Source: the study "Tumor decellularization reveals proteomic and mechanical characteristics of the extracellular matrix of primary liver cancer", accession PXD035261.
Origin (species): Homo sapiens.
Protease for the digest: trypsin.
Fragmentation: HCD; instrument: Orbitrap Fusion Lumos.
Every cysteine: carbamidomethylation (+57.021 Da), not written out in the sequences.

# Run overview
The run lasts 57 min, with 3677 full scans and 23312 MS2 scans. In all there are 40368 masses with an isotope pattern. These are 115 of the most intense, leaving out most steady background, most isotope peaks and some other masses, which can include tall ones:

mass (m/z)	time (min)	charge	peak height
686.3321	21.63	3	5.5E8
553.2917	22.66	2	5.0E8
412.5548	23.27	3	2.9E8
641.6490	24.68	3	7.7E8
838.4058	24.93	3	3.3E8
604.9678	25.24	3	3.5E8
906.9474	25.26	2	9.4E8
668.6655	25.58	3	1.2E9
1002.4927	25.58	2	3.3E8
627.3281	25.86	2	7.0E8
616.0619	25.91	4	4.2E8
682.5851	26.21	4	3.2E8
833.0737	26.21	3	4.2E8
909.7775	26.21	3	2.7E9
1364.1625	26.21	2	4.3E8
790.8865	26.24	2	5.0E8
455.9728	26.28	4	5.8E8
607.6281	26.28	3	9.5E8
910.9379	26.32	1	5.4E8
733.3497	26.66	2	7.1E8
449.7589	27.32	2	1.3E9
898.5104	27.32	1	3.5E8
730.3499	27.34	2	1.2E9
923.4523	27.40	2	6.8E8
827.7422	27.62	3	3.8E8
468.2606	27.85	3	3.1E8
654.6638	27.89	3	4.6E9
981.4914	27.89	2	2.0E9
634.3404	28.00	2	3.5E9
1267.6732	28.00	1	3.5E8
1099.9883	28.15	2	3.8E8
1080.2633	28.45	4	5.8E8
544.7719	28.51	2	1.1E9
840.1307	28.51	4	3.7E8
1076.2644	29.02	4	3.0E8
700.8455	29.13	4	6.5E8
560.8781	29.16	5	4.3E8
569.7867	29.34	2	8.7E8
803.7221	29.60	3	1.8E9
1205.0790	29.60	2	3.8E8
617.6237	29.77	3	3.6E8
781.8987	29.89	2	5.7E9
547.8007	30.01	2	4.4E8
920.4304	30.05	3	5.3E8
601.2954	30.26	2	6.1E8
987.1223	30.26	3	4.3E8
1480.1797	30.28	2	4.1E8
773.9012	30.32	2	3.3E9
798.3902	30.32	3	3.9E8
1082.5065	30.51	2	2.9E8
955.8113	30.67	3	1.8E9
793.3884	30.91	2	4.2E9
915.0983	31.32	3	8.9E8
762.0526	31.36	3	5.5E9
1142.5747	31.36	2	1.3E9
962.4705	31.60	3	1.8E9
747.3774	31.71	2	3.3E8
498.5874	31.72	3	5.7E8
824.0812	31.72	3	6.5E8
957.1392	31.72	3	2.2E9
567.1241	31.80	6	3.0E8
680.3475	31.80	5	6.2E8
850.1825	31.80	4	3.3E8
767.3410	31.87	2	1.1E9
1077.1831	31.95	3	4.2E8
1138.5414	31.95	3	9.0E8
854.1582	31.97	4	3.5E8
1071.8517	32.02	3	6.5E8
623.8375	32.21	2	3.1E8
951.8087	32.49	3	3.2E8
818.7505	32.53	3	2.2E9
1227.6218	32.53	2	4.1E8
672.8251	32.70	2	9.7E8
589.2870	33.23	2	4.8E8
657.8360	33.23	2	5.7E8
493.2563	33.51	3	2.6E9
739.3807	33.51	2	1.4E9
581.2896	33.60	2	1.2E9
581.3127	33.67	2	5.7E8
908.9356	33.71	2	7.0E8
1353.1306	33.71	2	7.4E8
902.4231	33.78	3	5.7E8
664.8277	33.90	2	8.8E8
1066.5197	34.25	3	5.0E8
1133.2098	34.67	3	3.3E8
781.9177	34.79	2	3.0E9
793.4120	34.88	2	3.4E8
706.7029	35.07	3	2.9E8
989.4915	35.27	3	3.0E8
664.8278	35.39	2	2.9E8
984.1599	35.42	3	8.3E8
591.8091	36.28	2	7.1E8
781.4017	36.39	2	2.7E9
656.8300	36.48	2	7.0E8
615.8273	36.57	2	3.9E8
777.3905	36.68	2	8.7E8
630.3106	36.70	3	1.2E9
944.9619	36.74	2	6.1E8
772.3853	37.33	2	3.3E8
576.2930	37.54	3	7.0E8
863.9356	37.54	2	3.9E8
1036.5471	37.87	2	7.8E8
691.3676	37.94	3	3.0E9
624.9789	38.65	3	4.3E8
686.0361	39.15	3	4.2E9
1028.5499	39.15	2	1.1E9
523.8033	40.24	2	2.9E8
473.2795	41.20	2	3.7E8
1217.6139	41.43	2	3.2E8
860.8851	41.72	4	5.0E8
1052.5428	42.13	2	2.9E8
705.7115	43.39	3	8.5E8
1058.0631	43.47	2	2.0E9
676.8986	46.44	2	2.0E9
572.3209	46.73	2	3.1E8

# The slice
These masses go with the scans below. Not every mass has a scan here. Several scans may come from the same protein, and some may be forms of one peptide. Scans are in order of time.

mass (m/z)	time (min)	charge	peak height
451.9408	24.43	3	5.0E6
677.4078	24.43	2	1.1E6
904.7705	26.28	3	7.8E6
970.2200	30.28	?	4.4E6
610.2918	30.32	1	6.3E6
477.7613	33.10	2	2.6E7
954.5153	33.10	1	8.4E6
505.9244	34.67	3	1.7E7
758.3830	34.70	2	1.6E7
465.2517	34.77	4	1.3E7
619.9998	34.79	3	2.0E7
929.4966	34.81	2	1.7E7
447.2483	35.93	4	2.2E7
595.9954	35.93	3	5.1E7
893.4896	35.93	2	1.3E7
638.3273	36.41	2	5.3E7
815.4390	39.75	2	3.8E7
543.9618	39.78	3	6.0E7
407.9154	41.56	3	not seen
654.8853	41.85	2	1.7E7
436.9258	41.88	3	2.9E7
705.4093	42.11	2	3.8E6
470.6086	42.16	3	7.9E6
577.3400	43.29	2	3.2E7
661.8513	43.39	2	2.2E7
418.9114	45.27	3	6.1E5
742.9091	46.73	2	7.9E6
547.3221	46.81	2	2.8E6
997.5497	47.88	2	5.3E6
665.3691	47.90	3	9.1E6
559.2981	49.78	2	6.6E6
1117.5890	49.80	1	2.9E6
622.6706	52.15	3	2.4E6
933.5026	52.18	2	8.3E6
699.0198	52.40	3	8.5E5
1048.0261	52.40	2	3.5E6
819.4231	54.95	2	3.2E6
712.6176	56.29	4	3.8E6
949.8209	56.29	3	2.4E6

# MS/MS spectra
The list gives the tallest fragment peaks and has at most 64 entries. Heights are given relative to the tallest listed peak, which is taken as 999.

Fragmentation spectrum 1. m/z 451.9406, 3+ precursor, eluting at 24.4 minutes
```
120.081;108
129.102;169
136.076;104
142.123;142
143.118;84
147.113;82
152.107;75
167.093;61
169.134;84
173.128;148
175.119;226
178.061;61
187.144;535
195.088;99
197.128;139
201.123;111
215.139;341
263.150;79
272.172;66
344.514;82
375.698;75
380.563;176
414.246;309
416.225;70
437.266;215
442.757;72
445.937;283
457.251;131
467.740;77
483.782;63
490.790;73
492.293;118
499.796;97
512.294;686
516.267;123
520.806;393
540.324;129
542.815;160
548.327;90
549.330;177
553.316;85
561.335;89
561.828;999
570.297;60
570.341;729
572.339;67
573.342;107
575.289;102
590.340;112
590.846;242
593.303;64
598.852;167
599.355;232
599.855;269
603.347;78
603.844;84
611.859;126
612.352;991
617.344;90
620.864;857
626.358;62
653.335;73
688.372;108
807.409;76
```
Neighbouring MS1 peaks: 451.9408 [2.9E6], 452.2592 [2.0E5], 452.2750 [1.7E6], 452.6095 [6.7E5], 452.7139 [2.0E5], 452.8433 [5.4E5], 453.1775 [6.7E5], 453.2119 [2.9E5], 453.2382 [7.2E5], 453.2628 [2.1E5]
Suggested sequence: LTVGLTRRGQPR
ID confidence: firm, 99%
Fragment assignments: y(1) 175.12, y(2) 272.17, y(4) 457.25, y(8)²⁺ 492.29, y(9)²⁺ 520.81, y(10)²⁺ 570.34, y(10)³⁺ 380.56, y(11)²⁺ 620.86, y(11)³⁺ 414.25, b(2) 215.14, y(8)-NH3²⁺ 483.78, y(9)-NH3²⁺ 512.29, y(10)-H2O²⁺ 561.34, y(10)-NH3²⁺ 561.83, y(11)-H2O²⁺ 611.86, y(11)-NH3²⁺ 612.35, b(2)-H2O 197.13, a(2) 187.14, precursor-H2O³⁺ 445.94, internal TV-CO 173.13, internal TV 201.12

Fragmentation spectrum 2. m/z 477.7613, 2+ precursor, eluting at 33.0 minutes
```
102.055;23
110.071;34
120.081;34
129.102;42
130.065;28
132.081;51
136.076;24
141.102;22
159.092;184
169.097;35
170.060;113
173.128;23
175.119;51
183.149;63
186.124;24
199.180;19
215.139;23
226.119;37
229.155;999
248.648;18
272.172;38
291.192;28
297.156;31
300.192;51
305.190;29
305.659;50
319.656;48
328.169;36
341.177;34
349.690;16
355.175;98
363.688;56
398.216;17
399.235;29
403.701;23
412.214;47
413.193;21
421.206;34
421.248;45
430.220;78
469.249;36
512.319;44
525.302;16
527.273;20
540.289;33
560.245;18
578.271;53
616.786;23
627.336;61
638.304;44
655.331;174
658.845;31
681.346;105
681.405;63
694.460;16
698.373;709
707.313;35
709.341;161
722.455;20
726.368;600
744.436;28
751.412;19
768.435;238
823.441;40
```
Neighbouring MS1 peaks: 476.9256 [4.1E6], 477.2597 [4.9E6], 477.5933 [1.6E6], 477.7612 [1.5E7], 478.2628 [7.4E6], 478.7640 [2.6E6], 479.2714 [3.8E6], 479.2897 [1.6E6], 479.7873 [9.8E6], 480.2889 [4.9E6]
Suggested sequence: WSRPQAPI
ID confidence: firm, 99%
Fragment assignments: y(2) 229.16, y(3) 300.19, y(5) 525.30, y(6) 681.41, y(7) 768.44, b(3) 430.22, b(4) 527.27, b(5) 655.33, b(5)²⁺ 328.17, b(6) 726.37, b(6)²⁺ 363.69, b(7)²⁺ 412.21, y(7)-NH3 751.41, b(3)-NH3 413.19, b(5)-NH3 638.30, b(5)-NH3²⁺ 319.66, b(6)-NH3 709.34, b(6)-NH3²⁺ 355.18, b(7)-NH3²⁺ 403.70, a(5) 627.34, a(6) 698.37, precursor-NH3²⁺ 469.25, internal AP-CO 141.10, internal AP 169.10, internal PQ 226.12, internal PQA 297.16, imm. W 159.09

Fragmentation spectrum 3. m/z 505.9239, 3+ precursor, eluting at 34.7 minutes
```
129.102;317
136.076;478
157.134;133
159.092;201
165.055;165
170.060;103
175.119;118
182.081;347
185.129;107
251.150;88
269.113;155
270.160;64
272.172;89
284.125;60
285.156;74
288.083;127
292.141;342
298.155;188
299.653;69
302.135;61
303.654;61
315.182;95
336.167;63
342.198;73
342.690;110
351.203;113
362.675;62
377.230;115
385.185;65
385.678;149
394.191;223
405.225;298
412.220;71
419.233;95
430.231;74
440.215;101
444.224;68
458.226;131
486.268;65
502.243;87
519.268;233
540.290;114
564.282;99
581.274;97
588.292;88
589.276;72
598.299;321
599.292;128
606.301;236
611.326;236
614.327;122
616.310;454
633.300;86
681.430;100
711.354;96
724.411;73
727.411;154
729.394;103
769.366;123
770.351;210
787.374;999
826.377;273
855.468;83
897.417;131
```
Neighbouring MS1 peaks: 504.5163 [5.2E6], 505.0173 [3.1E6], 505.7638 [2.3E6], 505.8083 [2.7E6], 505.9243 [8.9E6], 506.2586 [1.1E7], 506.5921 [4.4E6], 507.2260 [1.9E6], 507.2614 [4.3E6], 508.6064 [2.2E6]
Suggested sequence: WKEATIPGHLNSY
ID confidence: firm, 99%
Fragment assignments: y(1) 182.08, y(2) 269.11, y(5) 633.30, y(7) 787.37, y(7)²⁺ 394.19, b(2) 315.18, b(3) 444.22, b(5) 616.31, b(6) 729.39, y(7)-H2O 769.37, y(7)-NH3 770.35, y(7)-H2O²⁺ 385.19, y(7)-NH3²⁺ 385.68, b(2)-NH3 298.16, b(5)-H2O 598.30, b(5)-H2O²⁺ 299.65, internal HL 251.15, internal EAT-H2O 284.13, internal PGH 292.14, internal EAT 302.14, internal IPGH 405.23, internal KEAT 430.23, internal PGHLN 519.27, internal PGHLNS 606.30, imm. Y 136.08, imm. W 159.09

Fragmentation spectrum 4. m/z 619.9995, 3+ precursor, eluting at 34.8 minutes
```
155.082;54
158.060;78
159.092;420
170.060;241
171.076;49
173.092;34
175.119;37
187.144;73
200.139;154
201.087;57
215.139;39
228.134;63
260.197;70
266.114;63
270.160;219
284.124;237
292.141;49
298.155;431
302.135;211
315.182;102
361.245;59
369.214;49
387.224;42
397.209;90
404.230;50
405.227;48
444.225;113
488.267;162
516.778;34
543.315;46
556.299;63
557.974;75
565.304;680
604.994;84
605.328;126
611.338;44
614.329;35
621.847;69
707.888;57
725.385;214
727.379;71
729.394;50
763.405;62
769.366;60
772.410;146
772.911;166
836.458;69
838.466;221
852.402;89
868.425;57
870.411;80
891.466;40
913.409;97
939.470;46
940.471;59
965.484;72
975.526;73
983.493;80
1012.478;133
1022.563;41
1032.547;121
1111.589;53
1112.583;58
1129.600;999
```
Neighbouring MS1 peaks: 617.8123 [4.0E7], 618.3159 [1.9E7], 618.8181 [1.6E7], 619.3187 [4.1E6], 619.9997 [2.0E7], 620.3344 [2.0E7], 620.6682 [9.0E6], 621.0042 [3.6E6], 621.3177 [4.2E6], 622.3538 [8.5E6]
Compared with scan 3, this peptide measures about 342.23 Da heavier. Recurring here: scan 3's b(2), b(3) and b(6). Shifted by that mass, divided by the ion's charge: that scan's y(2) to 611.34 (y(5) here), y(5) to 975.53 (y(8) here), y(7) to 1129.60 (y(10) here), y(7)²⁺ to 565.30 (y(10)²⁺ here).
Suggested sequence: WKEATIPGHLNSYTIK
ID confidence: firm, 99%
Fragment assignments: y(2) 260.20, y(3) 361.25, y(5) 611.34, y(6) 725.39, y(7) 838.47, y(8) 975.53, y(8)²⁺ 488.27, y(9) 1032.55, y(9)²⁺ 516.78, y(10) 1129.60, y(10)²⁺ 565.30, y(11)²⁺ 621.85, y(13)²⁺ 707.89, y(14)²⁺ 772.41, y(15)²⁺ 836.46, y(15)³⁺ 557.97, b(2) 315.18, b(3) 444.23, b(6) 729.39, y(10)-H2O 1111.59, y(10)-NH3 1112.58, y(10)-H2O²⁺ 556.30, y(14)-H2O²⁺ 763.41, b(2)-NH3 298.16, precursor-NH3³⁺ 614.33, internal PG 155.08, internal AT 173.09, internal TI-CO 187.14, internal LN-CO 200.14, internal EA 201.09, internal TI 215.14, internal LN 228.13, internal EAT-H2O 284.12, internal PGH 292.14, internal EAT 302.14, internal TIPG 369.21, internal IPGH 405.23, imm. W 159.09, y(14)²⁺ isotope 772.91

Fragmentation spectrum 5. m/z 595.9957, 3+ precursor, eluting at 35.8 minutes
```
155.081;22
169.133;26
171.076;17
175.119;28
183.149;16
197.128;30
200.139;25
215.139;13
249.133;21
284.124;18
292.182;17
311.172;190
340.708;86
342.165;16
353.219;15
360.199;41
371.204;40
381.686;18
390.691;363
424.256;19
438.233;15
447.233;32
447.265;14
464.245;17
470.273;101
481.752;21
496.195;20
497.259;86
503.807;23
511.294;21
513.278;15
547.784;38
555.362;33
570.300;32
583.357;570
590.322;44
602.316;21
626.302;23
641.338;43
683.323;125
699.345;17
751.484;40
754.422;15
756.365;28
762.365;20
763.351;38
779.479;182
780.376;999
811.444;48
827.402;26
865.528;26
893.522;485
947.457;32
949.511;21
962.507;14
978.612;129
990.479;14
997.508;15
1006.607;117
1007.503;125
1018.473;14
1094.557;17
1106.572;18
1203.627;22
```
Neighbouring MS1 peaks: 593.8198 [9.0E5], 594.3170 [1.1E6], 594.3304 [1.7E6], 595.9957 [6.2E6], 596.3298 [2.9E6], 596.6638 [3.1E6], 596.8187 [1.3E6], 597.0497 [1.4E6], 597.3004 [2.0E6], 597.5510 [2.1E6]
Suggested sequence: RVDVIPVNLPGEHGQR
ID confidence: firm, 99%
Fragment assignments: y(1) 175.12, y(3) 360.20, y(4) 497.26, y(4)²⁺ 249.13, y(5) 626.30, y(6) 683.32, y(6)²⁺ 342.17, y(7) 780.38, y(7)²⁺ 390.69, y(8)²⁺ 447.23, y(9) 1007.50, y(10) 1106.57, y(11) 1203.63, y(11)²⁺ 602.32, b(3) 371.20, b(4) 470.27, b(5) 583.36, b(5)²⁺ 292.18, b(6)²⁺ 340.71, b(7) 779.48, b(8) 893.52, b(8)²⁺ 447.27, b(9) 1006.61, b(9)²⁺ 503.81, y(7)-H2O 762.37, y(7)-NH3 763.35, y(7)-H2O²⁺ 381.69, y(9)-NH3 990.48, a(5) 555.36, a(7) 751.48, a(8) 865.53, a(9) 978.61, precursor-NH3³⁺ 590.32, internal PG 155.08, internal PV-CO 169.13, internal PV 197.13, internal PGE 284.12, internal PVN 311.17, internal IPVN 424.26

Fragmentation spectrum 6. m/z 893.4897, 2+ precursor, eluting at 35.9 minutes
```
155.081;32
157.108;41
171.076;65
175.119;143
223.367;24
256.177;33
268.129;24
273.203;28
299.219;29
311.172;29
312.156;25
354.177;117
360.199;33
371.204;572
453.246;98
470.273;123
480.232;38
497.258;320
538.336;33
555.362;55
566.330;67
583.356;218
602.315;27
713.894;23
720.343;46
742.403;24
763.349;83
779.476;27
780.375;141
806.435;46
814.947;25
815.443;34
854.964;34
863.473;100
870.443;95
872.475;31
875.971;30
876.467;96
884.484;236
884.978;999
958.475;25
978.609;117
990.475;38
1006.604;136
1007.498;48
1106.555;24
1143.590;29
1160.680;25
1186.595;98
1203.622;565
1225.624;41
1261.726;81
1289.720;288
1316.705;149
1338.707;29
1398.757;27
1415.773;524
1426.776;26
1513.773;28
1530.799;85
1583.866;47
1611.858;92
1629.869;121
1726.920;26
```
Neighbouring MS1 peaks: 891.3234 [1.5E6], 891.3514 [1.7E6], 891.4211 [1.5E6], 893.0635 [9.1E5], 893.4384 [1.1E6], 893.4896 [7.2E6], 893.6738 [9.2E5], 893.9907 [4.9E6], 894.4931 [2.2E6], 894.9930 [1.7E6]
Same neutral mass as scan 5, at another charge and at about the same time. Shared peaks include that scan's b(9), y(1), y(3), y(4), y(7), y(9), y(11) and y(11)²⁺.
Suggested sequence: RVDVIPVNLPGEHGQR
ID confidence: firm, 99%
Fragment assignments: y(1) 175.12, y(3) 360.20, y(4) 497.26, y(7) 780.38, y(9) 1007.50, y(11) 1203.62, y(11)²⁺ 602.32, y(12) 1316.71, y(13) 1415.77, y(14) 1530.80, y(15) 1629.87, y(15)²⁺ 815.44, b(2) 256.18, b(3) 371.20, b(4) 470.27, b(5) 583.36, b(7) 779.48, b(9) 1006.60, b(11) 1160.68, b(12) 1289.72, b(13) 1426.78, b(13)²⁺ 713.89, b(14)²⁺ 742.40, b(15) 1611.86, b(15)²⁺ 806.44, y(1)-H2O 157.11, y(4)-NH3 480.23, y(7)-NH3 763.35, y(9)-NH3 990.48, y(11)-NH3 1186.60, y(13)-NH3 1398.76, y(14)-NH3 1513.77, b(3)-NH3 354.18, b(4)-NH3 453.25, b(5)-NH3 566.33, a(5) 555.36, a(9) 978.61, a(12) 1261.73, a(15) 1583.87, precursor-H2O²⁺ 884.48, precursor-NH3²⁺ 884.98, internal PG 155.08, internal PVN 311.17

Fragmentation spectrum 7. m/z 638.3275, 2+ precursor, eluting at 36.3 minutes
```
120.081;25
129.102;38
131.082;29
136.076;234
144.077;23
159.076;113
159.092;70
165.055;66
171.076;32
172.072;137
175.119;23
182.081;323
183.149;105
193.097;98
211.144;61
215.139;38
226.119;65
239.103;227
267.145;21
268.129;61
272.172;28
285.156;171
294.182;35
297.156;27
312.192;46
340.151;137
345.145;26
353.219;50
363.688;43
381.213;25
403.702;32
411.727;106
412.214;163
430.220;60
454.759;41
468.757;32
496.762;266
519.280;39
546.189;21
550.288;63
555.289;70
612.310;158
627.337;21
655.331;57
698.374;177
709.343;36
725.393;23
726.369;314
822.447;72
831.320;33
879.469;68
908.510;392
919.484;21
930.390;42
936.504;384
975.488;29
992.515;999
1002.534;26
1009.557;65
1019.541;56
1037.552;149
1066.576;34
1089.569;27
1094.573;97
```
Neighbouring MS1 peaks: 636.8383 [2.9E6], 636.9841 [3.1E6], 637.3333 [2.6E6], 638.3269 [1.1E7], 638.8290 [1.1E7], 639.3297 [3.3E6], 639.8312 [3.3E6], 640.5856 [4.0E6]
Compared with scan 2, this peptide measures about 321.13 Da heavier. Recurring here: that scan's b(3), b(5), b(6), b(6)²⁺ and b(7)²⁺. Shifted by that mass: scan 2's y(2) to 550.29 (y(5) here), y(6) to 1002.53 (y(9) here), y(7) to 1089.57 (y(10) here).
Suggested sequence: WSRPQAPITGY
ID confidence: firm, 99%
Fragment assignments: y(1) 182.08, y(2) 239.10, y(3) 340.15, y(5) 550.29, y(9) 1002.53, y(10) 1089.57, b(3) 430.22, b(5) 655.33, b(6) 726.37, b(6)²⁺ 363.69, b(7)²⁺ 412.21, b(8) 936.50, b(8)²⁺ 468.76, b(9) 1037.55, b(9)²⁺ 519.28, b(10) 1094.57, b(6)-NH3 709.34, b(7)-NH3²⁺ 403.70, b(8)-NH3 919.48, b(9)-H2O 1019.54, a(5) 627.34, a(6) 698.37, a(8) 908.51, a(9) 1009.56, a(10) 1066.58, internal PIT-H2O 294.18, internal PQA 297.16, internal PIT 312.19, imm. Y 136.08, imm. W 159.09

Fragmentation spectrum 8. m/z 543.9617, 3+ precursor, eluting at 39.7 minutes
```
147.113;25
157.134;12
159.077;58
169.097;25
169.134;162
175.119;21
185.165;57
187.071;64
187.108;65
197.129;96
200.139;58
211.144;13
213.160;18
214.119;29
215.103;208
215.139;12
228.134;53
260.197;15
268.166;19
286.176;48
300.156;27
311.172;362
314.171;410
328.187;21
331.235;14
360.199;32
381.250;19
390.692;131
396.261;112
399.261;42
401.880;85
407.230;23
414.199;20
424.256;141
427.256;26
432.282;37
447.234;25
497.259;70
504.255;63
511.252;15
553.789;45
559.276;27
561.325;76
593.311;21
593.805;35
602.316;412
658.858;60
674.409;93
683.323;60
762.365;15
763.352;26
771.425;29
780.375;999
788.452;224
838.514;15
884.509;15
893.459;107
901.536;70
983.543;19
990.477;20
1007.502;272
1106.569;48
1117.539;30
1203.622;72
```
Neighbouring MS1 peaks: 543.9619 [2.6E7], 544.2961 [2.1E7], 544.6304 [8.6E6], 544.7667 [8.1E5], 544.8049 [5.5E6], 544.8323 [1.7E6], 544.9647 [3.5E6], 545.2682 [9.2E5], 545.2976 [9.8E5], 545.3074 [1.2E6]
Compared with scan 6, this peptide measures about 156.10 Da lighter. The peaks in common include that scan's y(1), y(3), y(4), y(7), y(9), y(11) and y(11)²⁺. Shifted by that mass: that scan's b(3) to 215.10 (b(2) here), b(4) to 314.17 (b(3) here), b(5) to 427.26 (b(4) here).
Suggested sequence: VDVIPVNLPGEHGQR
ID confidence: firm, 99%
Fragment assignments: y(1) 175.12, y(3) 360.20, y(4) 497.26, y(6) 683.32, y(7) 780.38, y(7)²⁺ 390.69, y(8) 893.46, y(8)²⁺ 447.23, y(9) 1007.50, y(9)²⁺ 504.26, y(10) 1106.57, y(10)²⁺ 553.79, y(11) 1203.62, y(11)²⁺ 602.32, y(12)²⁺ 658.86, b(2) 215.10, b(3) 314.17, b(4) 427.26, y(7)-H2O 762.37, y(7)-NH3 763.35, y(9)-NH3 990.48, y(11)-H2O²⁺ 593.31, y(11)-NH3²⁺ 593.81, a(2) 187.11, a(3) 286.18, a(4) 399.26, internal PV-CO 169.13, internal VI-CO 185.17, internal PV 197.13, internal NL-CO 200.14, internal IP 211.14, internal VI 213.16, internal VN 214.12, internal NL 228.13, internal LPG 268.17, internal PVN 311.17, internal DVI 328.19, internal IPVN 424.26
Probable second peptide in the scan: DALNIETAIK (2+), giving y(1) 147.11, b(2) 187.07, y(2) 260.20, b(3) 300.16, y(3) 331.24, b(4) 414.20, y(4) 432.28, y(5) 561.33, y(6) 674.41, y(7) 788.45, y(8) 901.54

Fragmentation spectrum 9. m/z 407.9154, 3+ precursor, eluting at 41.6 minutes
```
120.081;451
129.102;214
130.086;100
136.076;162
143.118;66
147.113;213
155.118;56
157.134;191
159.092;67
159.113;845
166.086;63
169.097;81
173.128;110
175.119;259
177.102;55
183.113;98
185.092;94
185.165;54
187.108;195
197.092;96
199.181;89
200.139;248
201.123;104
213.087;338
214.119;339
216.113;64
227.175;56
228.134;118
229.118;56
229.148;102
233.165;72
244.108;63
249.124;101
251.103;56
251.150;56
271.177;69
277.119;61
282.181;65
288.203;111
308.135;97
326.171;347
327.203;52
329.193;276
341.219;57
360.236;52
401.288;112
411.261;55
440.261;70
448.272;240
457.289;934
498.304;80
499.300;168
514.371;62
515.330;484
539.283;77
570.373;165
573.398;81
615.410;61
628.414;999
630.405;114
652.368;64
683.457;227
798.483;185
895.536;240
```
Suggested sequence: VNIPDLLPGRK
ID confidence: firm, 99%
Fragment assignments: y(1) 147.11, y(3) 360.24, y(4) 457.29, y(4)²⁺ 229.15, y(5) 570.37, y(6) 683.46, y(7) 798.48, y(8) 895.54, y(8)²⁺ 448.27, b(2) 214.12, b(3) 327.20, b(5) 539.28, b(6) 652.37, y(1)-H2O 129.10, y(1)-NH3 130.09, y(4)-NH3 440.26, b(2)-NH3 197.09, internal IPD 326.17

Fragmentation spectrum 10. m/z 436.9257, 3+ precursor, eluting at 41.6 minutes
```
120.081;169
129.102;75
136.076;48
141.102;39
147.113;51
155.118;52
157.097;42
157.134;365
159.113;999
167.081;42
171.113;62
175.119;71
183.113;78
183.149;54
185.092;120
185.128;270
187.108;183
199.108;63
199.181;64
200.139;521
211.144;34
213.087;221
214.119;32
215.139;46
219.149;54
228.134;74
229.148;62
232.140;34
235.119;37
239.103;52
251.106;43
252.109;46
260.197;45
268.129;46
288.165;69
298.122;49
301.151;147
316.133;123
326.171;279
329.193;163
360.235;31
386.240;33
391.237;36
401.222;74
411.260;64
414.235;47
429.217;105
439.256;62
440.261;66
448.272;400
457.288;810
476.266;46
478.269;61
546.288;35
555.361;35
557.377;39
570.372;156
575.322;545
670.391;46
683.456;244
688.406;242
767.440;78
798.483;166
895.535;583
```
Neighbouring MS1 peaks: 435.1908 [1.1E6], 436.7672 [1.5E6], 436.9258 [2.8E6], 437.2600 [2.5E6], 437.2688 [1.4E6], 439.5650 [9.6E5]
Relative to scan 9, this peptide measures about 87.03 Da heavier. Recurring here: that scan's y(3), y(4), y(4)²⁺, y(5), y(6), y(7), y(8) and y(8)²⁺. Shifted by that mass: scan 9's b(2) to 301.15 (b(3) here), b(3) to 414.24 (b(4) here).
Suggested sequence: SVNIPDLLPGRK
ID confidence: firm, 99%
Fragment assignments: y(1) 147.11, y(3) 360.24, y(4) 457.29, y(4)²⁺ 229.15, y(5) 570.37, y(6) 683.46, y(7) 798.48, y(8) 895.54, y(8)²⁺ 448.27, b(2) 187.11, b(3) 301.15, b(4) 414.24, y(1)-H2O 129.10, y(4)-NH3 440.26, a(2) 159.11, a(4) 386.24, internal IP-CO 183.15, internal PD-CO 185.09, internal NI-CO 200.14, internal IP 211.14, internal PD 213.09, internal VN 214.12, internal NI 228.13, internal IPD 326.17, internal IPDL 439.26

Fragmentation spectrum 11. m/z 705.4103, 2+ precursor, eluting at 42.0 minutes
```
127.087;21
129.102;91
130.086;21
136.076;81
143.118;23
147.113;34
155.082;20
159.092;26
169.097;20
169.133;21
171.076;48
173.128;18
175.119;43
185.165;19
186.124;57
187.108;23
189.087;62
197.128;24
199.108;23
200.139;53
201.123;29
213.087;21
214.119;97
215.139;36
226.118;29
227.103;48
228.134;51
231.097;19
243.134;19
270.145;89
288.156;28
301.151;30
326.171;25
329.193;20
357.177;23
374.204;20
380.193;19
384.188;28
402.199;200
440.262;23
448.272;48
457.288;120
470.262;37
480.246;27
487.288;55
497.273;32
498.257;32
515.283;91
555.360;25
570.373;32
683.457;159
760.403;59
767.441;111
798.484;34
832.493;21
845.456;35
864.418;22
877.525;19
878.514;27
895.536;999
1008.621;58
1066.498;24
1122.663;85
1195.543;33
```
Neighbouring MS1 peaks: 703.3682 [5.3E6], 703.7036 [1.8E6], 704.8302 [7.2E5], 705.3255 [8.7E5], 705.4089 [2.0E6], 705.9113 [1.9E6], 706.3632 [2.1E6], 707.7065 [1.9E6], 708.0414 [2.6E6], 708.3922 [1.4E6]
Compared with scan 10, this peptide measures about 101.05 Da heavier. The peaks in common include scan 10's y(1), y(4), y(5), y(6), y(7), y(8) and y(8)²⁺. Moved by the same mass: that scan's b(2) to 288.16 (b(3) here), b(3) to 402.20 (b(4) here), b(4) to 515.28 (b(5) here).
Suggested sequence: TSVNIPDLLPGRK
ID confidence: firm, 99%
Fragment assignments: y(1) 147.11, y(4) 457.29, y(5) 570.37, y(6) 683.46, y(7) 798.48, y(8) 895.54, y(8)²⁺ 448.27, y(9) 1008.62, y(10) 1122.66, b(2) 189.09, b(3) 288.16, b(4) 402.20, b(5) 515.28, y(1)-H2O 129.10, y(1)-NH3 130.09, y(4)-NH3 440.26, y(8)-H2O 877.53, y(8)-NH3 878.51, b(2)-H2O 171.08, b(3)-H2O 270.15, b(4)-H2O 384.19, b(5)-H2O 497.27, b(5)-NH3 498.26, a(4) 374.20, a(5) 487.29, internal PG-CO 127.09, internal PG 155.08, internal SV-H2O 169.10, internal VN-CO 186.12, internal SV 187.11, internal NI-CO 200.14, internal PD 213.09, internal VN 214.12, internal NI 228.13, internal SVN 301.15, internal IPD 326.17

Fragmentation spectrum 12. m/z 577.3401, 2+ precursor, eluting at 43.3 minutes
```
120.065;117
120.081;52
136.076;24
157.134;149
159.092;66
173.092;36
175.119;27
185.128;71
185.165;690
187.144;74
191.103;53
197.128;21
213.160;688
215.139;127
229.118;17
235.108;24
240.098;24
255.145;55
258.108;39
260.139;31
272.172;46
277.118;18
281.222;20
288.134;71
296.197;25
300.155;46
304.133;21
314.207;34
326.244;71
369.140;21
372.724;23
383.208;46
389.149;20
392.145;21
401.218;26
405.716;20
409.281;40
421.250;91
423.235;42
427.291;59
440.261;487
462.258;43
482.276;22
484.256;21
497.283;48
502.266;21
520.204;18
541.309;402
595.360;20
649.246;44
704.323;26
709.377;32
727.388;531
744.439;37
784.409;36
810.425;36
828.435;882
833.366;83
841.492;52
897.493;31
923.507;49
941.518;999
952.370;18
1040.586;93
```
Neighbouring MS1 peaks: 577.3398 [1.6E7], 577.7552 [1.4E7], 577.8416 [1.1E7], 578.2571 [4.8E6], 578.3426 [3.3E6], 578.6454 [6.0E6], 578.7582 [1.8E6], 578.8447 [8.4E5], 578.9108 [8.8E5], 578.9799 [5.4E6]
Suggested sequence: IVITWTPAPR
ID confidence: firm, 99%
Fragment assignments: y(1) 175.12, y(2) 272.17, y(4) 440.26, y(5) 541.31, y(6) 727.39, y(7) 828.44, y(8) 941.52, y(9) 1040.59, b(2) 213.16, b(3) 326.24, b(4) 427.29, y(2)-NH3 255.15, y(4)-NH3 423.24, y(6)-H2O 709.38, y(7)-H2O 810.43, y(7)-H2O²⁺ 405.72, y(8)-H2O 923.51, y(8)-H2O²⁺ 462.26, b(4)-H2O 409.28, b(5)-H2O 595.36, a(2) 185.17, internal IT-CO 187.14, internal IT-H2O 197.13, internal IT 215.14, internal TW-CO 260.14, internal TW 288.13, internal VIT-H2O 296.20, internal VIT 314.21, internal ITW-H2O 383.21, internal ITW 401.22, internal ITWT 502.27, imm. W 159.09

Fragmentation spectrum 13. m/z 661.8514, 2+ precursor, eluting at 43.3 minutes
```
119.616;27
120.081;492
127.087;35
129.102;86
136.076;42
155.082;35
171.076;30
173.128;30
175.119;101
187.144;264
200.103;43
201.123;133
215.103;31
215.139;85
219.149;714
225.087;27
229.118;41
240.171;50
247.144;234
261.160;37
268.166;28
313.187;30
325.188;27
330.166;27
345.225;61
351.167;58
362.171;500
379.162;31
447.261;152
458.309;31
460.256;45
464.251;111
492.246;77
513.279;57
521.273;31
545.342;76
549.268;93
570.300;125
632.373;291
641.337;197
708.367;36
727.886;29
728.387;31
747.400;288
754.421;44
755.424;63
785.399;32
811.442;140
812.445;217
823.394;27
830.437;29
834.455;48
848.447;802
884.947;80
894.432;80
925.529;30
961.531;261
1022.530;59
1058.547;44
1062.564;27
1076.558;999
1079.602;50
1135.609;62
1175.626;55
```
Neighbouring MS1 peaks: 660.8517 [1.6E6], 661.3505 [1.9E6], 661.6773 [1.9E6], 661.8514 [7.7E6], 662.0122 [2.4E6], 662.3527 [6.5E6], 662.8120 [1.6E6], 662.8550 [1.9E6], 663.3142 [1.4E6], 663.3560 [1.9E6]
Suggested sequence: FVDITDSSIGLR
ID confidence: firm, 99%
Fragment assignments: y(1) 175.12, y(3) 345.23, y(4) 458.31, y(5) 545.34, y(6) 632.37, y(7) 747.40, y(8) 848.45, y(9) 961.53, y(10) 1076.56, y(11) 1175.63, b(2) 247.14, b(3) 362.17, y(8)-H2O 830.44, y(10)-H2O 1058.55, a(2) 219.15, internal SI-CO 173.13, internal IT-CO 187.14, internal SI 201.12, internal VD 215.10, internal IT 215.14, internal DI 229.12, internal DIT 330.17, imm. F 120.08

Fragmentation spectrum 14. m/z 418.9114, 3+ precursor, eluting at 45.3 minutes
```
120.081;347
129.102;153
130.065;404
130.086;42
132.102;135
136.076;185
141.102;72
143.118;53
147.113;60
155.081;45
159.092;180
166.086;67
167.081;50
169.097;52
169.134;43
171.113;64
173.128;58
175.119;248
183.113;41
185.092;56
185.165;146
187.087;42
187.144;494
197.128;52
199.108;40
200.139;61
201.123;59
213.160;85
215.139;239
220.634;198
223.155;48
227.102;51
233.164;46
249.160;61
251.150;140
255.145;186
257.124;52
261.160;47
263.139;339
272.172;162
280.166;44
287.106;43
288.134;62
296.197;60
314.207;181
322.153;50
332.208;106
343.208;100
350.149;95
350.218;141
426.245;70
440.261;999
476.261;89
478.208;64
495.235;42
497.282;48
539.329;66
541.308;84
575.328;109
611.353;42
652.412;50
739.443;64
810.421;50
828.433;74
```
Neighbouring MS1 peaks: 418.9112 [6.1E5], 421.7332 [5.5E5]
Compared with scan 12, the neutral mass is about 101.05 Da heavier. The peaks in common include that scan's y(1), y(2), y(4), y(5) and y(7). Moved by the same mass: scan 12's b(2) to 314.21 (b(3) here).
Suggested sequence: TIVITWTPAPR
ID confidence: firm, 99%
Fragment assignments: y(1) 175.12, y(2) 272.17, y(3) 343.21, y(4) 440.26, y(4)²⁺ 220.63, y(5) 541.31, y(7) 828.43, b(2) 215.14, b(3) 314.21, y(2)-NH3 255.15, y(7)-H2O 810.42, b(2)-H2O 197.13, b(3)-H2O 296.20, a(2) 187.14, internal PA-CO 141.10, internal PA 169.10, internal TP-CO 171.11, internal IV-CO 185.17, internal TP 199.11, internal IV 213.16, internal TW 288.13, imm. W 159.09

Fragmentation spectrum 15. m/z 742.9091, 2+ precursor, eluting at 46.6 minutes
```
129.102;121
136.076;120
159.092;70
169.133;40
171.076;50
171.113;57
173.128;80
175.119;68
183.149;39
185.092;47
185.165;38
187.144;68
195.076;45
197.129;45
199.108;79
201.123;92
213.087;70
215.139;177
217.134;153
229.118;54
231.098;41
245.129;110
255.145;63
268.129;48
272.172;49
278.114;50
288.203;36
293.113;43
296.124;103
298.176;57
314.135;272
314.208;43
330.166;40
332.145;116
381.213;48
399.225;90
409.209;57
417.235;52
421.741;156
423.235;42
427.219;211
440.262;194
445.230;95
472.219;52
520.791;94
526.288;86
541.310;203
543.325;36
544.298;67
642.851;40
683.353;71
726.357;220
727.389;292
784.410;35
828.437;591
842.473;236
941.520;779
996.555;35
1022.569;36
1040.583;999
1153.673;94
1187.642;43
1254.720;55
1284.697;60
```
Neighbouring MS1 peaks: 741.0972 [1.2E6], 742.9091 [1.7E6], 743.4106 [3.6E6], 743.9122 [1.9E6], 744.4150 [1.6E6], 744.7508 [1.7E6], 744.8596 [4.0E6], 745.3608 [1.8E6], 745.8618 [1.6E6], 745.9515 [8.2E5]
Against scan 14, this peptide measures about 230.09 Da heavier. The peaks in common include that scan's y(1), y(2), y(4), y(5) and y(7). Shifted by that mass: scan 14's b(2) to 445.23 (b(4) here), b(3) to 544.30 (b(5) here).
Suggested sequence: ETTIVITWTPAPR
ID confidence: firm, 99%
Fragment assignments: y(1) 175.12, y(2) 272.17, y(4) 440.26, y(5) 541.31, y(6) 727.39, y(7) 828.44, y(8) 941.52, y(9) 1040.58, y(10) 1153.67, y(11) 1254.72, b(2) 231.10, b(3) 332.15, b(4) 445.23, b(5) 544.30, y(2)-NH3 255.15, y(4)-NH3 423.24, y(9)-H2O 1022.57, b(2)-H2O 213.09, b(3)-H2O 314.14, b(4)-H2O 427.22, b(5)-H2O 526.29, a(4) 417.24, internal TP-CO 171.11, internal TI-CO 187.14, internal TI-H2O 197.13, internal TP 199.11, internal TI 215.14, internal TIV 314.21, imm. W 159.09

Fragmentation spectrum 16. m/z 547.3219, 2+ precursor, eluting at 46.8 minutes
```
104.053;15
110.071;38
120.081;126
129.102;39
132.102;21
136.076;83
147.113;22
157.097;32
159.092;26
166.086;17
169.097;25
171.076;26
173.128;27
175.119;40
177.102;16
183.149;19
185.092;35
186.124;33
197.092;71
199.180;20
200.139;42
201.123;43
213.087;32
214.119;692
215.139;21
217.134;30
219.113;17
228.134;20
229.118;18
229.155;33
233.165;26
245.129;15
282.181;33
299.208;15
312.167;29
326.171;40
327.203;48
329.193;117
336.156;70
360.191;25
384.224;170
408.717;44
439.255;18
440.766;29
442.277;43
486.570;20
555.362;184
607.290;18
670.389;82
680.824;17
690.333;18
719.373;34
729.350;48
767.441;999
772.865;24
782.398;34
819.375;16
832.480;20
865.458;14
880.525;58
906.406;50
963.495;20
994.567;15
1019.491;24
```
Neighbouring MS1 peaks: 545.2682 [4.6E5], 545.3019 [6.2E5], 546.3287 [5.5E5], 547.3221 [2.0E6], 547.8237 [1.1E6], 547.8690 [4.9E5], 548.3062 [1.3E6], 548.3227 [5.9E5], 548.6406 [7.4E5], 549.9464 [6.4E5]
Against scan 9, the neutral mass is about 128.10 Da lighter. The peaks in common include scan 9's b(2) and b(3). Shifted by that mass: scan 9's y(4) to 329.19 (y(3) here), y(5) to 442.28 (y(4) here), y(6) to 555.36 (y(5) here), y(7) to 670.39 (y(6) here), y(8) to 767.44 (y(7) here).
Suggested sequence: VNIPDLLPGR
ID confidence: firm, 99%
Fragment assignments: y(1) 175.12, y(3) 329.19, y(4) 442.28, y(5) 555.36, y(6) 670.39, y(7) 767.44, y(7)²⁺ 384.22, y(8) 880.53, y(8)²⁺ 440.77, y(9) 994.57, b(2) 214.12, b(3) 327.20, y(3)-NH3 312.17, b(2)-NH3 197.09, a(2) 186.12, a(3) 299.21, internal PD-CO 185.09, internal NI-CO 200.14, internal DL-CO 201.12, internal PD 213.09, internal NI 228.13, internal DL 229.12, internal IPD 326.17, internal IPDL 439.26

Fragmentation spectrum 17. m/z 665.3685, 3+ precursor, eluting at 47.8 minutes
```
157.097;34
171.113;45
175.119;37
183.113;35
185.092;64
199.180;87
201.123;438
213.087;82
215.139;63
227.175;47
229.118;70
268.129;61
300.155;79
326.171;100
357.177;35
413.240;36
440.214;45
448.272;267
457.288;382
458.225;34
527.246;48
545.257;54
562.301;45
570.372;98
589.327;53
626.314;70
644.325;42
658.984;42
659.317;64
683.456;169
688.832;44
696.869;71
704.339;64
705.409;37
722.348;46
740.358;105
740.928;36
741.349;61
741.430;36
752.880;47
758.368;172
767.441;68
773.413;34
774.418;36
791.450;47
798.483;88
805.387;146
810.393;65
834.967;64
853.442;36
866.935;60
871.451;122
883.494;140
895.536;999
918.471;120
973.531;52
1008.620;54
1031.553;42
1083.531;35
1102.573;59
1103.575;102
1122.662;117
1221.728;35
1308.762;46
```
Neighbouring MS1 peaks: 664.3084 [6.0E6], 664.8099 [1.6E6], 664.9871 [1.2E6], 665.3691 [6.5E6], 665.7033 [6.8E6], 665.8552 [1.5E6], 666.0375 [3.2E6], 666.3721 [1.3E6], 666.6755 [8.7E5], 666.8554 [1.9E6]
Against scan 11, the neutral mass is about 584.28 Da heavier. Recurring here: that scan's y(4), y(5), y(6), y(7), y(8), y(8)²⁺, y(9) and y(10).
Suggested sequence: DLPSTATSVNIPDLLPGRK
ID confidence: firm, 99%
Fragment assignments: y(4) 457.29, y(5) 570.37, y(6) 683.46, y(7) 798.48, y(8) 895.54, y(8)²⁺ 448.27, y(9) 1008.62, y(10) 1122.66, y(11) 1221.73, y(12) 1308.76, y(13)²⁺ 705.41, y(14)²⁺ 740.93, y(15)²⁺ 791.45, y(16)²⁺ 834.97, y(17)²⁺ 883.49, b(2) 229.12, b(3) 326.17, a(2) 201.12, internal PS-CO 157.10, internal PS 185.09, internal LL-CO 199.18, internal PD 213.09, internal LL 227.18, internal PSTA 357.18, internal NIPD 440.21, internal PSTAT 458.23, internal PSTATS 545.26, y(14)²⁺ isotope 741.43

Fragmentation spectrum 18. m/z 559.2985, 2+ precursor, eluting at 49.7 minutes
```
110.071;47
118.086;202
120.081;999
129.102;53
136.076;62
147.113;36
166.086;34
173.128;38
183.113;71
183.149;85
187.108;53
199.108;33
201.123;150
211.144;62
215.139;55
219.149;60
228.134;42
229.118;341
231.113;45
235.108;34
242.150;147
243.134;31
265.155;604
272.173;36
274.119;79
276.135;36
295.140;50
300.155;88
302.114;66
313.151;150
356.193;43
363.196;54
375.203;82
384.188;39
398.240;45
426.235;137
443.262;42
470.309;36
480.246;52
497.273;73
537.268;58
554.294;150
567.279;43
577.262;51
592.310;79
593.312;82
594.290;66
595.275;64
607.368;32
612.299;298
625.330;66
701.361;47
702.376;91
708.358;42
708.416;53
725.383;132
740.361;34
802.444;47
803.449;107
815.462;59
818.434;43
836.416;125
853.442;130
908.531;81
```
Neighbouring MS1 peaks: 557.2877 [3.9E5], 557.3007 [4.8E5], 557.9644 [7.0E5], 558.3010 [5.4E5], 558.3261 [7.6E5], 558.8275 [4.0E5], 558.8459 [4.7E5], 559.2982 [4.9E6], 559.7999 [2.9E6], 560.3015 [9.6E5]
Suggested sequence: LDAPTNLQFV
ID confidence: firm, 99%
Fragment assignments: y(1) 118.09, y(2) 265.16, y(7) 818.43, b(2) 229.12, b(3) 300.16, b(6) 612.30, b(7) 725.38, b(8) 853.44, y(3)-H2O 375.20, b(5)-H2O 480.25, b(6)-H2O 594.29, b(6)-NH3 595.28, b(7)-NH3 708.36, b(8)-NH3 836.42, a(2) 201.12, internal PT 199.11, internal NL 228.13, internal LQ 242.15, internal QF 276.14, internal PTN-H2O 295.14, internal PTN 313.15, internal NLQ 356.19, internal APTN 384.19, internal PTNL 426.24, internal PTNLQ 554.29, internal PTNLQF 701.36, imm. F 120.08

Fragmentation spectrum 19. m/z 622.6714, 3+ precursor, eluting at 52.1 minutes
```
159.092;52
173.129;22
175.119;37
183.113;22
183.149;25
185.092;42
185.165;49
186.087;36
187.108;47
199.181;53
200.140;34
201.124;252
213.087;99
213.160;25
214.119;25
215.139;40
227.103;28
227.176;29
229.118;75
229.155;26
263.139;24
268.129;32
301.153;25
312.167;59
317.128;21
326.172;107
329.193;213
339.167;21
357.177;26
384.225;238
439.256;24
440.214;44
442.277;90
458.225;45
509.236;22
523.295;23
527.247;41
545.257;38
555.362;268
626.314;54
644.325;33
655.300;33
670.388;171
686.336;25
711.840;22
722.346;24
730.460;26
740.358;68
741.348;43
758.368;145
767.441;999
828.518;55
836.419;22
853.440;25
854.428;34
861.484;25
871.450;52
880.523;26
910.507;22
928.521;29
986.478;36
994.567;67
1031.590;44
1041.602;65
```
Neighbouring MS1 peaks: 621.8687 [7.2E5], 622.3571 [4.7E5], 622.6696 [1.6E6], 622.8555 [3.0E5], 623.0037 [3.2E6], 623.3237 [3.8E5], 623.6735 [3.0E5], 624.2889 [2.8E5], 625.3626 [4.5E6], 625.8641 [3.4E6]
Relative to scan 17, this peptide measures about 128.09 Da lighter. Shared peaks include that scan's b(2) and b(3). Moved by the same mass: that scan's y(4) to 329.19 (y(3) here), y(5) to 442.28 (y(4) here), y(6) to 555.36 (y(5) here), y(7) to 670.39 (y(6) here), y(8) to 767.44 (y(7) here).
Suggested sequence: DLPSTATSVNIPDLLPGR
ID confidence: firm, 99%
Fragment assignments: y(1) 175.12, y(3) 329.19, y(4) 442.28, y(5) 555.36, y(6) 670.39, y(7) 767.44, y(7)²⁺ 384.23, y(8) 880.52, y(9) 994.57, b(2) 229.12, b(3) 326.17, b(7) 686.34, b(10) 986.48, y(3)-NH3 312.17, b(9)-H2O 854.43, a(2) 201.12, internal PS 185.09, internal SV 187.11, internal LL-CO 199.18, internal PD 213.09, internal VN 214.12, internal LL 227.18, internal SVN 301.15, internal PSTA 357.18, internal IPDL 439.26, internal NIPD 440.21, internal PSTAT 458.23, internal PSTATS 545.26

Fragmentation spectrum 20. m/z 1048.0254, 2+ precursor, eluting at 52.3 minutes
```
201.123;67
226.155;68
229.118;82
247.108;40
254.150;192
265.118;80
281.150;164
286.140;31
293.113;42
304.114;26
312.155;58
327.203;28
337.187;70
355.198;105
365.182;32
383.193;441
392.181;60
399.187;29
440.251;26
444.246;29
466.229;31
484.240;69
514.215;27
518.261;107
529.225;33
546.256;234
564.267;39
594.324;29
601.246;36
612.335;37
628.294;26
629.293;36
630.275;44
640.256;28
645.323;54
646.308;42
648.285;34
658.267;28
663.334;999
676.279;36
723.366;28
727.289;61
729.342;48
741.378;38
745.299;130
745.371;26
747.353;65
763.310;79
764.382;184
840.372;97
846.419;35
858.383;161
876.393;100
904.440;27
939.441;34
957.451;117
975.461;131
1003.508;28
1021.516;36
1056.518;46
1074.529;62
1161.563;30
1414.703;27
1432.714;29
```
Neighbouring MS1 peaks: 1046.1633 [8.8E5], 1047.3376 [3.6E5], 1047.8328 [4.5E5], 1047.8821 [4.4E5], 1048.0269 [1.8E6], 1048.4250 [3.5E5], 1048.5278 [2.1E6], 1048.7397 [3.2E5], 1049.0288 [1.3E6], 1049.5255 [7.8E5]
Suggested sequence: EVTSDSGSIVVSGLTPGVEYV
ID confidence: firm, 99%
Fragment assignments: y(2) 281.15, y(6) 663.33, y(7) 764.38, y(10) 1021.52, b(2) 229.12, b(7) 676.28, b(8) 763.31, b(9) 876.39, b(10) 975.46, b(11) 1074.53, b(12) 1161.56, b(15) 1432.71, y(3)-H2O 392.18, y(6)-H2O 645.32, y(10)-H2O 1003.51, b(3)-H2O 312.16, b(4)-H2O 399.19, b(5)-H2O 514.22, b(6)-H2O 601.25, b(7)-H2O 658.27, b(8)-H2O 745.30, b(9)-H2O 858.38, b(10)-H2O 957.45, b(11)-H2O 1056.52, b(15)-H2O 1414.70, a(2) 201.12, a(7) 648.29, internal PGV 254.15, internal EY-CO 265.12, internal GVE 286.14, internal EY 293.11, internal TSD 304.11, internal TPGV 355.20, internal PGVE 383.19, internal PGVEY 546.26

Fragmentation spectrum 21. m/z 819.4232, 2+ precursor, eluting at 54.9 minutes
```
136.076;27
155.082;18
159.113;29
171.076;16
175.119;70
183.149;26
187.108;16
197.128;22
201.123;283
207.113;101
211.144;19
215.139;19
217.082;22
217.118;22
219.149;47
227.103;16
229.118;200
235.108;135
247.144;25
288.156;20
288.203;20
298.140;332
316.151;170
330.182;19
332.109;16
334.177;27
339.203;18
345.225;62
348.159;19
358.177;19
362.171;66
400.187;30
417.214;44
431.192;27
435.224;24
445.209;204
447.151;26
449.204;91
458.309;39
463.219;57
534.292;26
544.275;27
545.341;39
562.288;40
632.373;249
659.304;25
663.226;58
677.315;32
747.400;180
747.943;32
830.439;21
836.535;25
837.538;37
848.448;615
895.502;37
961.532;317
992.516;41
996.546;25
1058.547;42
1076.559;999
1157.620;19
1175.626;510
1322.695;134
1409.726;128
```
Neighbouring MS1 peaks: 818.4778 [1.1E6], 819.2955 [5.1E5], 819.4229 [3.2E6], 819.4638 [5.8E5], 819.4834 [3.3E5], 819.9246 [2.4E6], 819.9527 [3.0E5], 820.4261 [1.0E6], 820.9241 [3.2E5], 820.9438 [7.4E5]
Relative to scan 13, this peptide measures about 315.14 Da heavier. Recurring here: scan 13's y(4), y(5), y(6), y(7), y(8), y(9), y(10) and y(11). Moved by the same mass: that scan's b(2) to 562.29 (b(5) here), b(3) to 677.32 (b(6) here).
Suggested sequence: DLSFVDITDSSIGLR
ID confidence: firm, 99%
Fragment assignments: y(1) 175.12, y(2) 288.20, y(3) 345.23, y(4) 458.31, y(5) 545.34, y(6) 632.37, y(7) 747.40, y(8) 848.45, y(9) 961.53, y(10) 1076.56, y(11) 1175.63, y(12) 1322.70, y(13) 1409.73, b(2) 229.12, b(3) 316.15, b(4) 463.22, b(5) 562.29, b(6) 677.32, y(8)-H2O 830.44, y(10)-H2O 1058.55, y(11)-H2O 1157.62, b(3)-H2O 298.14, b(4)-H2O 445.21, b(5)-H2O 544.28, b(6)-H2O 659.30, a(2) 201.12, a(3) 288.16, a(4) 435.22, a(5) 534.29, internal IT-H2O 197.13, internal SF-CO 207.11, internal IT 215.14, internal TD 217.08, internal FV-CO 219.15, internal SF 235.11, internal FV 247.14, internal SFV 334.18, internal FVD 362.17, internal SFVD 449.20

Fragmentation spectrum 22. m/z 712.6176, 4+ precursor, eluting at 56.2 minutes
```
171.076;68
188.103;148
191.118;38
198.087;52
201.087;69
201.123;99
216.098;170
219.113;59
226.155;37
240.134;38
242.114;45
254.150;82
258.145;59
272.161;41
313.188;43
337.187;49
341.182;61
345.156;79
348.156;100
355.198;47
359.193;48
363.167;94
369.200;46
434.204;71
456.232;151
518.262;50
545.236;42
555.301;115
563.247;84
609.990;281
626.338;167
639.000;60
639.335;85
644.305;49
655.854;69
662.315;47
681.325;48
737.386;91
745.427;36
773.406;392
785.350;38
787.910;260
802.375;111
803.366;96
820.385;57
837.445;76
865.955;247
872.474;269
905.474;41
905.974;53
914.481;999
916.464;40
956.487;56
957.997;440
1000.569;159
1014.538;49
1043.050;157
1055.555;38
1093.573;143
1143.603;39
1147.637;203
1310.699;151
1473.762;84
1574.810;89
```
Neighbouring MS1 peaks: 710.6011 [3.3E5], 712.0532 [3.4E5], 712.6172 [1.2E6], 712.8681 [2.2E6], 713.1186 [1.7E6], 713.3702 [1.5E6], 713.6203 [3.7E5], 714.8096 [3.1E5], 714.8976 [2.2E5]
Suggested sequence: NTFAEVTGLSPGVTYYFKVFAVSHGR
ID confidence: firm, 99%
Fragment assignments: y(3) 369.20, y(4) 456.23, y(5) 555.30, y(6) 626.34, y(7) 773.41, y(8) 872.47, y(9) 1000.57, y(10) 1147.64, y(11) 1310.70, y(11)²⁺ 655.85, y(12) 1473.76, y(12)²⁺ 737.39, y(13) 1574.81, y(13)²⁺ 787.91, y(14)²⁺ 837.45, y(15)²⁺ 865.96, y(16)²⁺ 914.48, y(16)³⁺ 609.99, y(17)²⁺ 958.00, y(17)³⁺ 639.00, y(18)²⁺ 1014.54, y(19)²⁺ 1043.05, y(20)²⁺ 1093.57, b(2) 216.10, b(3) 363.17, b(4) 434.20, b(5) 563.25, b(6) 662.32, b(8) 820.39, y(16)-H2O²⁺ 905.47, y(16)-NH3²⁺ 905.97, b(2)-H2O 198.09, b(3)-H2O 345.16, b(5)-H2O 545.24, b(6)-H2O 644.31, b(8)-H2O 802.38, a(2) 188.10, internal FA-CO 191.12, internal AE 201.09, internal VT 201.12, internal FA 219.11, internal VTG-H2O 240.13, internal SPG 242.11, internal PGV 254.15, internal VTG 258.15, internal TGL 272.16, internal SPGV 341.18, internal FAE 348.16, internal GLSP 355.20, internal TGLS 359.19, internal PGVTY 518.26, internal PGVTYY 681.33, y(17)³⁺ isotope 639.34

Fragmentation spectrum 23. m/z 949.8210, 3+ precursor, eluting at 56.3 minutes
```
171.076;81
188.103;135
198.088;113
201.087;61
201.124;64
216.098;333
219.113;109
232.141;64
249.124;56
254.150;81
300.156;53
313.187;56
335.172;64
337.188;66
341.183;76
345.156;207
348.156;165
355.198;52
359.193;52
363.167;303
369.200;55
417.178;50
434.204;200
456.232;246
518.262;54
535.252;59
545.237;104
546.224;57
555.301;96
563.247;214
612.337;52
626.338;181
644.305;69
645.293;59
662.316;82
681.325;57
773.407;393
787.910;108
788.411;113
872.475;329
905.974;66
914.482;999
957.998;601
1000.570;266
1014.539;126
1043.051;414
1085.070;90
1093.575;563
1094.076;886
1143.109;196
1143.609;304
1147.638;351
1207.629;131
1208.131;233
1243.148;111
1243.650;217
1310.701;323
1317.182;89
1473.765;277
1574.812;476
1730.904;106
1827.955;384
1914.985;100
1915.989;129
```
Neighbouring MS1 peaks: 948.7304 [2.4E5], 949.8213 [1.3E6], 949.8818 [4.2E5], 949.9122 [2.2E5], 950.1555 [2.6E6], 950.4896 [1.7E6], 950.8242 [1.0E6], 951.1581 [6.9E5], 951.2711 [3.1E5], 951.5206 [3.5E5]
The same neutral mass as scan 22, at another charge and at about the same time. Shared peaks include that scan's y(12), y(13), y(13)²⁺, y(16)²⁺, y(17)²⁺, y(18)²⁺, y(19)²⁺ and y(20)²⁺.
Suggested sequence: NTFAEVTGLSPGVTYYFKVFAVSHGR
ID confidence: firm, 99%
Fragment assignments: y(2) 232.14, y(3) 369.20, y(4) 456.23, y(5) 555.30, y(6) 626.34, y(7) 773.41, y(8) 872.48, y(9) 1000.57, y(10) 1147.64, y(11) 1310.70, y(12) 1473.77, y(13) 1574.81, y(13)²⁺ 787.91, y(15) 1730.90, y(16) 1827.96, y(16)²⁺ 914.48, y(17) 1914.99, y(17)²⁺ 958.00, y(18)²⁺ 1014.54, y(19)²⁺ 1043.05, y(20)²⁺ 1093.58, y(21)²⁺ 1143.11, y(22)²⁺ 1207.63, y(23)²⁺ 1243.15, b(2) 216.10, b(3) 363.17, b(4) 434.20, b(5) 563.25, b(6) 662.32, y(16)-NH3²⁺ 905.97, y(20)-NH3²⁺ 1085.07, b(2)-H2O 198.09, b(3)-H2O 345.16, b(4)-NH3 417.18, b(5)-H2O 545.24, b(5)-NH3 546.22, b(6)-H2O 644.31, b(6)-NH3 645.29, a(2) 188.10, a(3) 335.17, a(5) 535.25, internal AE 201.09, internal VT 201.12, internal FA 219.11, internal TF 249.12, internal PGV 254.15, internal AEV 300.16, internal SPGV 341.18, internal FAE 348.16, internal GLSP 355.20, internal TGLS 359.19, internal PGVTY 518.26, internal PGVTYY 681.33, y(13)²⁺ isotope 788.41, y(20)²⁺ isotope 1094.08, y(21)²⁺ isotope 1143.61, y(22)²⁺ isotope 1208.13, y(23)²⁺ isotope 1243.65, y(17) isotope 1915.99

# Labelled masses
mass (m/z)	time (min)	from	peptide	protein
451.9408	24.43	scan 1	LTVGLTRRGQPR	FN1
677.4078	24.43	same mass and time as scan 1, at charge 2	LTVGLTRRGQPR	FN1
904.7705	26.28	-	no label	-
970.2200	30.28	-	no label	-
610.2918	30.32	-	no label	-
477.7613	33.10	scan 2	WSRPQAPI	FN1
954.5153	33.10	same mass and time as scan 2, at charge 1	WSRPQAPI	FN1
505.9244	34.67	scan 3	WKEATIPGHLNSY	FN1
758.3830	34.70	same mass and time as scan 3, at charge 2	WKEATIPGHLNSY	FN1
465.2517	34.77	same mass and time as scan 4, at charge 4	WKEATIPGHLNSYTIK	FN1
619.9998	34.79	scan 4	WKEATIPGHLNSYTIK	FN1
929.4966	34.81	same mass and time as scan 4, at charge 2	WKEATIPGHLNSYTIK	FN1
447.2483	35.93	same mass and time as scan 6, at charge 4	RVDVIPVNLPGEHGQR	FN1
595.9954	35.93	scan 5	RVDVIPVNLPGEHGQR	FN1
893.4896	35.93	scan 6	RVDVIPVNLPGEHGQR	FN1
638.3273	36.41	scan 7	WSRPQAPITGY	FN1
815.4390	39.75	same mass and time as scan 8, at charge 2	VDVIPVNLPGEHGQR	FN1
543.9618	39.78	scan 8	VDVIPVNLPGEHGQR	FN1
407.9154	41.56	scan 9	VNIPDLLPGRK	FN1
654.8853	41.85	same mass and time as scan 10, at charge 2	SVNIPDLLPGRK	FN1
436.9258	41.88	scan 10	SVNIPDLLPGRK	FN1
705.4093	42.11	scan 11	TSVNIPDLLPGRK	FN1
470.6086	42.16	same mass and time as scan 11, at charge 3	TSVNIPDLLPGRK	FN1
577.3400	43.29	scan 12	IVITWTPAPR	FN1
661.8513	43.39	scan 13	FVDITDSSIGLR	FN1
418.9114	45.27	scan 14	TIVITWTPAPR	FN1
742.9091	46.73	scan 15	ETTIVITWTPAPR	FN1
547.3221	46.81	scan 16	VNIPDLLPGR	FN1
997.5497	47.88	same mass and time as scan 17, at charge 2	DLPSTATSVNIPDLLPGRK	FN1
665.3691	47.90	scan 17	DLPSTATSVNIPDLLPGRK	FN1
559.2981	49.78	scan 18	LDAPTNLQFV	FN1
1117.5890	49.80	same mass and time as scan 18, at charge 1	LDAPTNLQFV	FN1
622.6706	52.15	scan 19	DLPSTATSVNIPDLLPGR	FN1
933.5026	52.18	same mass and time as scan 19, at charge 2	DLPSTATSVNIPDLLPGR	FN1
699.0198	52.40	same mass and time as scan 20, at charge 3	EVTSDSGSIVVSGLTPGVEYV	FN1
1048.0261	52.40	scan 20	EVTSDSGSIVVSGLTPGVEYV	FN1
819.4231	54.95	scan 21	DLSFVDITDSSIGLR	FN1
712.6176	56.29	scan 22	NTFAEVTGLSPGVTYYFKVFAVSHGR	FN1
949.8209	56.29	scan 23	NTFAEVTGLSPGVTYYFKVFAVSHGR	FN1

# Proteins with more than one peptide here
- Scans 1, 2, 3, 4, 5, 6, 7, 8, 9, 10, 11, 12, 13, 14, 15, 16, 17, 18, 19, 20, 21, 22 and 23: 21 peptides of Fibronectin (FN1, P02751). These scans cover residues 654-669, 767-785, 831-841, 938-953, 959-984, 997-1006, 1029-1040, 1100-1112, 1130-1150 and 1272-1286 of its 2477 residues.